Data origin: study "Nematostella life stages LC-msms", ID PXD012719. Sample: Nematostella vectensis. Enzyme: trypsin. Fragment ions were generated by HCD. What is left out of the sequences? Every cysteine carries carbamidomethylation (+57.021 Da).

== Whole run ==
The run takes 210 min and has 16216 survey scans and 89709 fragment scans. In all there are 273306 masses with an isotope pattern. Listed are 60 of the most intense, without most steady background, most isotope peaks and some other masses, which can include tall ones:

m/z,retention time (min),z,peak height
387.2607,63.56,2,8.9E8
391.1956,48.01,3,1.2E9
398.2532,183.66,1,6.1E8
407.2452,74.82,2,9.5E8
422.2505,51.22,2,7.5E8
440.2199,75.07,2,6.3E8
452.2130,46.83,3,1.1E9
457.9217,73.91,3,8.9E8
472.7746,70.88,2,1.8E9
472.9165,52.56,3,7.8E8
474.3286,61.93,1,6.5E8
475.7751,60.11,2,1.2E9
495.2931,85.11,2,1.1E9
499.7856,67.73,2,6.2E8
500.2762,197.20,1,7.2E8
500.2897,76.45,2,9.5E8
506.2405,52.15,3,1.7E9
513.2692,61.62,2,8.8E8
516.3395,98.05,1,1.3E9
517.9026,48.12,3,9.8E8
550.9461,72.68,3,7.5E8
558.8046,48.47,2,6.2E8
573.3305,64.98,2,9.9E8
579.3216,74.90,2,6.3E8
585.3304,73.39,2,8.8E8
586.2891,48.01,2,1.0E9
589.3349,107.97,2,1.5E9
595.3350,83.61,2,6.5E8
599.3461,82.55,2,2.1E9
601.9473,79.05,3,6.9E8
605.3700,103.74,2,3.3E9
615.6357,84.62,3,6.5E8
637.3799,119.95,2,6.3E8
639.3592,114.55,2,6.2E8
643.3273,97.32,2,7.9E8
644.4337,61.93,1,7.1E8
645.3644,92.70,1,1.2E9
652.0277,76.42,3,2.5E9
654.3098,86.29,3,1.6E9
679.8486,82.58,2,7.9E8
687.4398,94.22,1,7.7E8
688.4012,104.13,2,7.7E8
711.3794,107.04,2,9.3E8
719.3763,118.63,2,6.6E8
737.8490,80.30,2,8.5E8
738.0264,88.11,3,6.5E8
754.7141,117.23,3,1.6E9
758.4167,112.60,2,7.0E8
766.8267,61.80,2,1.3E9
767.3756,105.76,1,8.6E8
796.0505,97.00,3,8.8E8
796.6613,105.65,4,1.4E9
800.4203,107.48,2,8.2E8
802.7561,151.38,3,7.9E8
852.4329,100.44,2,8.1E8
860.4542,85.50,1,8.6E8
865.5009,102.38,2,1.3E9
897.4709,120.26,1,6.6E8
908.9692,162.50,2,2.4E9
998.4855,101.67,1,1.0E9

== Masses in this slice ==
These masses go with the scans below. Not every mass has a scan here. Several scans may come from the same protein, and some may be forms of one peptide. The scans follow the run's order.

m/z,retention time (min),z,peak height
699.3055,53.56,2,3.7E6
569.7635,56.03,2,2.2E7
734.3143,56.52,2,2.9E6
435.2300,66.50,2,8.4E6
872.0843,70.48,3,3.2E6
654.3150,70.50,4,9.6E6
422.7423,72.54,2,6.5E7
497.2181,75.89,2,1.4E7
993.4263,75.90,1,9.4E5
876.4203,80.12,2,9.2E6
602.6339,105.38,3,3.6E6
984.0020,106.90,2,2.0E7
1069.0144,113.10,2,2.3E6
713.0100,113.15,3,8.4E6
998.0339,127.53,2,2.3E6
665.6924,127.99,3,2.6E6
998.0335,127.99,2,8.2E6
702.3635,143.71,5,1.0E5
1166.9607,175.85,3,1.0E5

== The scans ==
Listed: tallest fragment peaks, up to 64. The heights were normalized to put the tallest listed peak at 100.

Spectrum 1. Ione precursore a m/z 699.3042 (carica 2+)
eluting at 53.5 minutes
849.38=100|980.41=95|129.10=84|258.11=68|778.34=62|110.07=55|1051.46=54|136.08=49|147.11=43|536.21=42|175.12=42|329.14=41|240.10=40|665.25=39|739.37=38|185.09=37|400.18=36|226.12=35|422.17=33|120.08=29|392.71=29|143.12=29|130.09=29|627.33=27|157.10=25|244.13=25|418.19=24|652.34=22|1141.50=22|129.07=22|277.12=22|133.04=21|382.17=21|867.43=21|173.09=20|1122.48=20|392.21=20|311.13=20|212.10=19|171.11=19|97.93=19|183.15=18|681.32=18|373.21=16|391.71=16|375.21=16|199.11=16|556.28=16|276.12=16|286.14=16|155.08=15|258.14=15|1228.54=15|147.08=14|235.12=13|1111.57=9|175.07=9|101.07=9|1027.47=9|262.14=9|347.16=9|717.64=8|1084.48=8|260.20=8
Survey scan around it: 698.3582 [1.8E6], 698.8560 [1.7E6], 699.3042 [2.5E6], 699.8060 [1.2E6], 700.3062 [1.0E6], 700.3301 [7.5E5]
Suggested sequence: SSTAAMALENCDK
Est. probability: 99%
Runners-up: none in contention
Source protein: RRM domain-containing protein (NEMVEDRAFT_v1g163860, A7RXI1)
Fragment annotation:
129.10: y1-H2O
130.09: y1-NH3
133.04: immonium C(cam)
147.08: a2
147.11: y1
155.08: internal-TA-H2O
173.09: internal-TA
175.07: b2
244.13: y2-H2O
258.11: b3-H2O
262.14: y2
276.12: b3
329.14: b4-H2O
347.16: b4
400.18: b5-H2O
418.19: b5
422.17: y3
536.21: y4
665.25: y5
778.34: y6
849.38: y7
980.41: y8
1051.46: y9
1122.48: y10

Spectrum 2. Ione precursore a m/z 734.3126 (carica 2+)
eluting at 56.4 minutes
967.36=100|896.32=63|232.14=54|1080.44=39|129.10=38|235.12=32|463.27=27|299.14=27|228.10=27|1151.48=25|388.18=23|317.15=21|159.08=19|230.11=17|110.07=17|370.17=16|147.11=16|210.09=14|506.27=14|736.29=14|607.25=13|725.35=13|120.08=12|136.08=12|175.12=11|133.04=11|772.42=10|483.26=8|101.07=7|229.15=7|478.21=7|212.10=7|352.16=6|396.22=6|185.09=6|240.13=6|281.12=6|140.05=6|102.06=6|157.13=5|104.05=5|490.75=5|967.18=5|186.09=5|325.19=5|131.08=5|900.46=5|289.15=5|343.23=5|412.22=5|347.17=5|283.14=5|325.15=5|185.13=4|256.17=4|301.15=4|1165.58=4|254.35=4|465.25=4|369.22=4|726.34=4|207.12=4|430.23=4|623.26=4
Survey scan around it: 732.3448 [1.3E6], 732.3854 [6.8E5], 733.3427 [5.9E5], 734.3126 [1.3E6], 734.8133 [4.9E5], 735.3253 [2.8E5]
Suggested sequence: ASSAALACEEMDGR
Est. probability: 99%
Runners-up: none in contention
Source protein: RRM domain-containing protein (NEMVEDRAFT_v1g163860, A7RXI1)
Fragment annotation:
102.06: immonium E
104.05: immonium M
131.08: a2
133.04: immonium C(cam)
157.13: internal-AL-CO
159.08: b2
175.12: y1
185.13: internal-AL
212.10: internal-SAA-H2O
228.10: b3-H2O
230.11: internal-SAA
232.14: y2
256.17: internal-AAL
289.15: a4
299.14: b4-H2O
317.15: b4
347.17: y3
370.17: b5-H2O
388.18: b5
478.21: y4
483.26: b6-H2O
607.25: y5
736.29: y6
896.32: y7
967.36: y8
1080.44: y9
1151.48: y10

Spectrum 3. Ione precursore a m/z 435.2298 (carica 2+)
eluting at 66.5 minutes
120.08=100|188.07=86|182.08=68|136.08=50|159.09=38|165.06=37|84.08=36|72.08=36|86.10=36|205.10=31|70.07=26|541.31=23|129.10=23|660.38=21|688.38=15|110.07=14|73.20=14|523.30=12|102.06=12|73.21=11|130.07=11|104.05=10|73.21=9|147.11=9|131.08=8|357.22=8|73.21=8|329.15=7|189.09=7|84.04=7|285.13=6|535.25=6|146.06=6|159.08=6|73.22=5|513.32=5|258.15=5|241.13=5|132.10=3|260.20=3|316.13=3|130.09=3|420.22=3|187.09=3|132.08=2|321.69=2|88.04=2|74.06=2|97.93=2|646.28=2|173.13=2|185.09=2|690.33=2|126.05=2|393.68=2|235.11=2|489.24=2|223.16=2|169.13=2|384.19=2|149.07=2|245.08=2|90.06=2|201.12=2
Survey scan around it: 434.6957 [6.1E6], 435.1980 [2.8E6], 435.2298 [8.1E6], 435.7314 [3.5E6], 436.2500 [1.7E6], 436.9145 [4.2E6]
Suggested sequence: TRVPSFY
Est. probability: 85%
Runners-up: none in contention
Source protein: Alanine--glyoxylate aminotransferase (NEMVEDRAFT_v1g112567, A7SBV0)
Fragment annotation:
70.07: immonium P
72.08: immonium V
74.06: a1
120.08: immonium F
136.08: immonium Y
182.08: y1
185.09: internal-PS
235.11: internal-SF
241.13: b2-NH3
258.15: b2
329.15: y2
357.22: b3
513.32: a5
523.30: b5-H2O
541.31: b5
660.38: a6
688.38: b6

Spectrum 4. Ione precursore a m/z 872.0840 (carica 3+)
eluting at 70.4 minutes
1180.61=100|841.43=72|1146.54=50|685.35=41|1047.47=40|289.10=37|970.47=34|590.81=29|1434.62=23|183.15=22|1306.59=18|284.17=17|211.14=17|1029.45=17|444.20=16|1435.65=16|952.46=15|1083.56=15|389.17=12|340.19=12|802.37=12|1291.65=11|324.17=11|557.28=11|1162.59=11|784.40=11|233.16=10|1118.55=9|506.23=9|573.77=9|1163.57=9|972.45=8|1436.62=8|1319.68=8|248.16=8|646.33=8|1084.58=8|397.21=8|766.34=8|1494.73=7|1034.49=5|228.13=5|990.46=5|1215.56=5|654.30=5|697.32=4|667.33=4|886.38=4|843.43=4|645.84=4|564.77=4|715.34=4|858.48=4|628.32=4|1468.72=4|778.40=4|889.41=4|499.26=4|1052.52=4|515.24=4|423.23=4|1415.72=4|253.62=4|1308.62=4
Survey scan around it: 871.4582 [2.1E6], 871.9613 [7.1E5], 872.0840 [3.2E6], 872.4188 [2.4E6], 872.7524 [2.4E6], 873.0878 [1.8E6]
Suggested sequence: FITHSESSTGVCQPLEGVGALCHK
Est. probability: 99%
Runners-up: none in contention
Source protein: Alanine--glyoxylate aminotransferase (NEMVEDRAFT_v1g112567, A7SBV0)
Fragment annotation:
183.15: internal-PL-CO
211.14: internal-PL
228.13: internal-VGA
233.16: a2
284.17: y2
289.10: internal-CQ
340.19: internal-PLE
397.21: internal-PLEG
444.20: y3
499.26: b4
515.24: b10-H2O^2
557.28: y4
564.77: b11-H2O^2
573.77: b11^2
590.81: y11^2
628.32: y5
645.84: y12-H2O^2
646.33: y12-NH3^2
685.35: y6
697.32: b6-H2O
715.34: b6
766.34: b14^2
784.40: y14^2
802.37: b7
841.43: y8
889.41: b8
952.46: y9-H2O
970.47: y9
972.45: b9-H2O
990.46: b9
1029.45: b10-H2O
1047.47: b10
1083.56: y10
1118.55: a11
1146.54: b11
1162.59: y11-H2O
1180.61: y11
1291.65: y12-NH3
1306.59: b12
1434.62: b13
1468.72: y13

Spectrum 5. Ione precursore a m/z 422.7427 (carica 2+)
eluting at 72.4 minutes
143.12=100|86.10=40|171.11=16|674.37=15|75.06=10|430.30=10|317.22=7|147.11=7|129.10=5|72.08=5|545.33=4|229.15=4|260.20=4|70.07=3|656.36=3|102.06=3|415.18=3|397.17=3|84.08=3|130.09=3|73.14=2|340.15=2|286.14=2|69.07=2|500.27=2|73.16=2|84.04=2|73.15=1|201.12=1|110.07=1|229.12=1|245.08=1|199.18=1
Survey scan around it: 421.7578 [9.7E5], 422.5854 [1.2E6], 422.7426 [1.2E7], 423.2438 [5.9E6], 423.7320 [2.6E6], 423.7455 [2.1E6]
Suggested sequence: GIEDLGLK
Est. probability: 65%
Runners-up: GLEDLGIK (prob. 35%)
Mass alone cannot separate the I and L versions.
Source protein: Alanine--glyoxylate aminotransferase (NEMVEDRAFT_v1g112567, A7SBV0)
Fragment annotation for the first candidate:
84.04: immonium E-H2O
84.08: immonium K-NH3
86.10: immonium L/I
102.06: immonium E
129.10: y1-H2O
130.09: y1-NH3
143.12: a2
147.11: y1
171.11: b2
201.12: internal-DL-CO
229.12: internal-DL
245.08: internal-ED
260.20: y2
286.14: internal-DLG
317.22: y3
397.17: b4-H2O
415.18: b4
430.30: y4
545.33: y5
656.36: y6-H2O
674.37: y6

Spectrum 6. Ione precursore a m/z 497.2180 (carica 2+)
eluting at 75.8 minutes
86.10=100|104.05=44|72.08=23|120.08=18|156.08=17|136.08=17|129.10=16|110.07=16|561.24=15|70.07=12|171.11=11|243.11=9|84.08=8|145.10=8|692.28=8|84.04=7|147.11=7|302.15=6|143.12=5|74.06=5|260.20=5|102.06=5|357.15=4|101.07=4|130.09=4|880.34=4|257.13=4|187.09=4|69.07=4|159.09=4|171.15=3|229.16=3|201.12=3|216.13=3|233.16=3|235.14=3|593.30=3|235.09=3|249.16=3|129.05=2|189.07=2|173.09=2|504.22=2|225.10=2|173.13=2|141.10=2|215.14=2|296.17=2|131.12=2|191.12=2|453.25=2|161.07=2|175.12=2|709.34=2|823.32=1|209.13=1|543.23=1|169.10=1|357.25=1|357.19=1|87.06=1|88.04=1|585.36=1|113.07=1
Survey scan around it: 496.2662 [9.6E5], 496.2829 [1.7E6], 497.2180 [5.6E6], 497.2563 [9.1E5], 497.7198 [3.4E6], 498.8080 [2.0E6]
Suggested sequence: IGMMGFNSH
Est. probability: 99%
Runners-up: none in contention
Source protein: Alanine--glyoxylate aminotransferase (NEMVEDRAFT_v1g112567, A7SBV0)
Fragment annotation:
86.10: immonium L/I
87.06: immonium N
104.05: immonium M
110.07: immonium H
120.08: immonium F
143.12: a2
156.08: y1
161.07: internal-GM-CO
171.11: b2
189.07: internal-GM
225.10: y2-H2O
243.11: y2
302.15: b3
357.15: y3
504.22: y4
543.23: y5-H2O
561.24: y5
692.28: y6
823.32: y7
880.34: y8

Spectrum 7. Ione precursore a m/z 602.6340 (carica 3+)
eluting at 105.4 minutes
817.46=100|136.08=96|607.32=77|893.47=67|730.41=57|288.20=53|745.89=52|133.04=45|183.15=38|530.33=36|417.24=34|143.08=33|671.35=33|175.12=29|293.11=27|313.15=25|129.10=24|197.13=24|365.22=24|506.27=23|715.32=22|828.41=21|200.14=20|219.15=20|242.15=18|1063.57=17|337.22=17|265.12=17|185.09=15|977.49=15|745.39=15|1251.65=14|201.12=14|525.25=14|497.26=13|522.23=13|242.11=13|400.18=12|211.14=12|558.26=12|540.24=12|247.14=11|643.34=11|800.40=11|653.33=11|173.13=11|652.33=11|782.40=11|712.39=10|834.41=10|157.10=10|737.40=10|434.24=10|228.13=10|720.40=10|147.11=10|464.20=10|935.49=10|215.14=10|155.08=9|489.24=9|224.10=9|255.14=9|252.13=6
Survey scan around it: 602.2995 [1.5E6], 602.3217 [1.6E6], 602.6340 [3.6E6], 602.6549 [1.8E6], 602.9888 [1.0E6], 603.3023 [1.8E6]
Suggested sequence: VFGCPPGICPITFSPR picked at isotope +1
Est. probability: 99%
Runners-up: none in contention
Source protein: Alanine--glyoxylate aminotransferase (NEMVEDRAFT_v1g112567, A7SBV0)
Fragment annotation:
133.04: immonium C(cam)
175.12: y1
219.15: a2
247.14: b2
252.13: internal-PPG
255.14: y2-NH3
365.22: internal-PPGI
464.20: b4
489.24: y8^2
506.27: y4
525.25: internal-PPGIC
607.32: y5
643.34: internal-PITFSP
671.35: y12^2
715.32: b7
720.40: y6
817.46: y7
828.41: b8
977.49: y8

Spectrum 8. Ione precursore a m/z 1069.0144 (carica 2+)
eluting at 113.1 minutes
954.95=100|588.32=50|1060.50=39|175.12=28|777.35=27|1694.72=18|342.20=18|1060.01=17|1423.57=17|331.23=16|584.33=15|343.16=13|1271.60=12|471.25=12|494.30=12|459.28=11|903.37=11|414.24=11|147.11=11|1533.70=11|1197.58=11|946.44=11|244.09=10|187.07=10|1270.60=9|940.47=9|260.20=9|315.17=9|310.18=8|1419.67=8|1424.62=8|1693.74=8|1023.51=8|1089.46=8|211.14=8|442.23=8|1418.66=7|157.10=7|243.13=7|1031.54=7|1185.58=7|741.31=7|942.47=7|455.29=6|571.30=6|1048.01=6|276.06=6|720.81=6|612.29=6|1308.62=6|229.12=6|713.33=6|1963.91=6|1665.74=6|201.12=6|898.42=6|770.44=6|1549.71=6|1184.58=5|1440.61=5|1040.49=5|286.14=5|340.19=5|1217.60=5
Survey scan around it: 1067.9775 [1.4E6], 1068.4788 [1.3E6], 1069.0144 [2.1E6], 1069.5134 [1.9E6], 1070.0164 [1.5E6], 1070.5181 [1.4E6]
Suggested sequence: LDILEIGNYWGCDEGARR
Est. probability: 99%
Runners-up: none in contention
Source protein: Alanine--glyoxylate aminotransferase (NEMVEDRAFT_v1g112567, A7SBV0)
Fragment annotation:
175.12: y1
187.07: internal-EG
201.12: a2
229.12: b2
243.13: internal-LE
276.06: internal-CD
342.20: b3
455.29: b4
459.28: y4
471.25: internal-DILE
571.30: y5-NH3
584.33: b5
588.32: y5
720.81: y12^2
777.35: y13^2
898.42: y15^2
903.37: y8-NH3
946.44: y16-NH3^2
954.95: y16^2
1031.54: b9
1060.01: precursor-H2O^2
1060.50: precursor-NH3^2
1089.46: y9-NH3
1217.60: b10
1423.57: y12-NH3
1440.61: y12
1549.71: b13
1665.74: y14-NH3

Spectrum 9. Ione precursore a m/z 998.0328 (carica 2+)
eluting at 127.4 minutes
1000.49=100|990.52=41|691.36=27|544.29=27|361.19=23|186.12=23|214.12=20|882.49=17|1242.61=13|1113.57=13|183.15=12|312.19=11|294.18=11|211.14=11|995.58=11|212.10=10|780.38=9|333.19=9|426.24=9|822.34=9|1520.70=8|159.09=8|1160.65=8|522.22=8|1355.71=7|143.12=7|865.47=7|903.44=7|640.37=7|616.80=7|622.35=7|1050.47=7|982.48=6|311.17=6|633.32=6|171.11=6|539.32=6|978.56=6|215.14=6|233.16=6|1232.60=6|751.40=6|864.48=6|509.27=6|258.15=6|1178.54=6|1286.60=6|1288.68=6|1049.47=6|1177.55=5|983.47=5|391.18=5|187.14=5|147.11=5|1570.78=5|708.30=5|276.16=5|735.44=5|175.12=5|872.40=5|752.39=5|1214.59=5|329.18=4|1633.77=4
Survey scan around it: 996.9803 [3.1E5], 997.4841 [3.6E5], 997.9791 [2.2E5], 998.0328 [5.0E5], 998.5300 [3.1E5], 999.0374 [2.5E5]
Suggested sequence: LPTLNTIEIPPDFPNWK
Est. probability: 99%
Runners-up: none in contention
Source protein: Alanine--glyoxylate aminotransferase (NEMVEDRAFT_v1g112567, A7SBV0)
Fragment annotation:
147.11: y1
159.09: immonium W
183.15: a2
187.14: internal-TL-CO
211.14: b2
212.10: internal-PN
215.14: internal-TL
294.18: b3-H2O
311.17: internal-TLN-H2O
312.19: b3
329.18: internal-TLN
333.19: y2
426.24: internal-PTLN
539.32: b5
544.29: y4
622.35: b6-H2O
691.36: y5
735.44: b7-H2O
864.48: b8-H2O
865.47: b8-NH3
882.49: b8
903.44: y7
982.48: y8-H2O
983.47: y8-NH3
995.58: b9
1000.49: y8
1113.57: y9
1242.61: y10
1355.71: y11
1570.78: y13

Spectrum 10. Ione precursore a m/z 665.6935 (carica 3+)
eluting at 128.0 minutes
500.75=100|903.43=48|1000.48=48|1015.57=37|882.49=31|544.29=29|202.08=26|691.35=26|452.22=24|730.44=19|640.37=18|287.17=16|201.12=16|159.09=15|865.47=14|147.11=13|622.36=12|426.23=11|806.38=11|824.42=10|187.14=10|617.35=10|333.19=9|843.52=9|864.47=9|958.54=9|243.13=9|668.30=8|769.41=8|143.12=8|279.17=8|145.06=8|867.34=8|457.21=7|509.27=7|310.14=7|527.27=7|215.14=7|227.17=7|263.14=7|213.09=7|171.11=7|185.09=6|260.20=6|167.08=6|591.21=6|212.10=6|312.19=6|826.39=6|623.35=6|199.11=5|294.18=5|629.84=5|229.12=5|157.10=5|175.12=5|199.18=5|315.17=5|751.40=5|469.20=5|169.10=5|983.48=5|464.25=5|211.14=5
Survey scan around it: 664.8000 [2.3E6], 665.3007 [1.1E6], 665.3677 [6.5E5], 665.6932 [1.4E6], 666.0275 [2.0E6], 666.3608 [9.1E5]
Same neutral mass as scan 9, at another charge. Recurring here: scan 9's b3, b8, y1, y2, y4, y5, y7 and y8.
Suggested sequence: LPTLNTIEIPPDFPNWK
Est. probability: 98%
Runners-up: none in contention
Source protein: Alanine--glyoxylate aminotransferase (NEMVEDRAFT_v1g112567, A7SBV0)
Fragment annotation:
147.11: y1
159.09: immonium W
171.11: internal-PT-CO
185.09: internal-PD-CO
187.14: internal-TL-CO
199.11: internal-PT
211.14: b2
212.10: internal-PN
213.09: internal-PD
215.14: internal-TL
243.13: internal-IE
294.18: b3-H2O
310.14: internal-PPD
312.19: b3
333.19: y2
426.23: internal-PTLN
452.22: y7^2
457.21: internal-PPDF
500.75: y8^2
544.29: y4
622.36: b6-H2O
640.37: b6
668.30: internal-PPDFPN
691.35: y5
806.38: y6
865.47: b8-NH3
882.49: b8
903.43: y7
1000.48: y8

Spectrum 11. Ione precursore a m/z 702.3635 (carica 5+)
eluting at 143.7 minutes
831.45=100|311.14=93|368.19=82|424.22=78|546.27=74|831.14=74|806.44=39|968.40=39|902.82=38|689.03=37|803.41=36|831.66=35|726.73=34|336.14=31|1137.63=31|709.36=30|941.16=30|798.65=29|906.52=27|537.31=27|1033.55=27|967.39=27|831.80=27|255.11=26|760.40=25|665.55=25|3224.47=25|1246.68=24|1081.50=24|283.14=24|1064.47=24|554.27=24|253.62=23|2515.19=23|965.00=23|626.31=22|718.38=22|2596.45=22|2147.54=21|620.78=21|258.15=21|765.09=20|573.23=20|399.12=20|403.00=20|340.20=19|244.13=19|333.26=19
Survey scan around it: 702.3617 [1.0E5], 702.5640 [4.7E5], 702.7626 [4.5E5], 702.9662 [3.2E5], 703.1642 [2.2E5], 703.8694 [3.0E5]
Suggested sequence: unassigned

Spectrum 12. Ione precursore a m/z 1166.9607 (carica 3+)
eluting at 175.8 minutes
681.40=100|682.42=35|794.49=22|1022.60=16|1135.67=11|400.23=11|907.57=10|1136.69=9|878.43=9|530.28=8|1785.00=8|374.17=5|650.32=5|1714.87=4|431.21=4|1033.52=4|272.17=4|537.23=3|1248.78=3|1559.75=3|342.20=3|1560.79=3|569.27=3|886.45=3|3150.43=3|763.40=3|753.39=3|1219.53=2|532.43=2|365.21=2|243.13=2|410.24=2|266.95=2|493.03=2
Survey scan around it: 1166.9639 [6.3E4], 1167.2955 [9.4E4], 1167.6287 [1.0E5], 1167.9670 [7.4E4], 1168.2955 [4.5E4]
Suggested sequence: STLEVLQDFPQASANLPFEYLLDLIPAIQPR
Est. probability: 90%
Runners-up: none in contention
Source protein: NADPH-dependent diflavin oxidoreductase 1 (NEMVEDRAFT_v1g139188, A7SZI6)
Fragment annotation:
243.13: internal-LE
272.17: y2
342.20: internal-LEV
374.17: internal-PFE
400.23: y3
410.24: internal-PAIQ
431.21: b4
530.28: b5
569.27: internal-PQASAN
650.32: internal-PFEYL
681.40: y6
763.40: internal-PFEYLL
794.49: y7
886.45: b8
907.57: y8
1022.60: y9
1033.52: b9
1135.67: y10
1248.78: y11
1714.87: b16
1785.00: y15

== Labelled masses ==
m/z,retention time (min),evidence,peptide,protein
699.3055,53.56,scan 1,SSTAAMALENCDK,RRM domain-containing protein (A7RXI1)
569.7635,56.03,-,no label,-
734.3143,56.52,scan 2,ASSAALACEEMDGR,RRM domain-containing protein (A7RXI1)
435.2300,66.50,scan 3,TRVPSFY,Alanine--glyoxylate aminotransferase (A7SBV0)
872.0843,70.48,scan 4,FITHSESSTGVCQPLEGVGALCHK,Alanine--glyoxylate aminotransferase (A7SBV0)
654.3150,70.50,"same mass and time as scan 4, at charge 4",FITHSESSTGVCQPLEGVGALCHK,Alanine--glyoxylate aminotransferase (A7SBV0)
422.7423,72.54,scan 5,GIEDLGLK (I or L uncertain),Alanine--glyoxylate aminotransferase (A7SBV0)
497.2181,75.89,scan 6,IGMMGFNSH,Alanine--glyoxylate aminotransferase (A7SBV0)
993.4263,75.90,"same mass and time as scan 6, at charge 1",IGMMGFNSH,Alanine--glyoxylate aminotransferase (A7SBV0)
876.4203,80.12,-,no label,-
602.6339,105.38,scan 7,VFGCPPGICPITFSPR picked at isotope +1,Alanine--glyoxylate aminotransferase (A7SBV0)
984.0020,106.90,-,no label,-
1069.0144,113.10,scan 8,LDILEIGNYWGCDEGARR,Alanine--glyoxylate aminotransferase (A7SBV0)
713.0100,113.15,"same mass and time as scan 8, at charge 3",LDILEIGNYWGCDEGARR,Alanine--glyoxylate aminotransferase (A7SBV0)
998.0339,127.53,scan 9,LPTLNTIEIPPDFPNWK,Alanine--glyoxylate aminotransferase (A7SBV0)
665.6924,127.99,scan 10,LPTLNTIEIPPDFPNWK,Alanine--glyoxylate aminotransferase (A7SBV0)
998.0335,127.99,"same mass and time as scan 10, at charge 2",LPTLNTIEIPPDFPNWK,Alanine--glyoxylate aminotransferase (A7SBV0)
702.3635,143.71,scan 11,no label,-
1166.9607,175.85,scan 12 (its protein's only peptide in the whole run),STLEVLQDFPQASANLPFEYLLDLIPAIQPR,NADPH-dependent diflavin oxidoreductase 1 (A7SZI6) (rests on one peptide)

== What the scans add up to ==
- Scans 1 and 2: 2 peptides of RRM domain-containing protein (NEMVEDRAFT_v1g163860, A7RXI1). These scans cover residues 68-81 and 163-175 of its 424 residues.
- Scans 3, 4, 5, 6, 7, 8, 9 and 10: 7 peptides of Alanine--glyoxylate aminotransferase (NEMVEDRAFT_v1g112567, A7SBV0). These scans cover residues 151-174, 209-224, 234-258, 300-307, 317-333 and 361-369 of its 393 residues.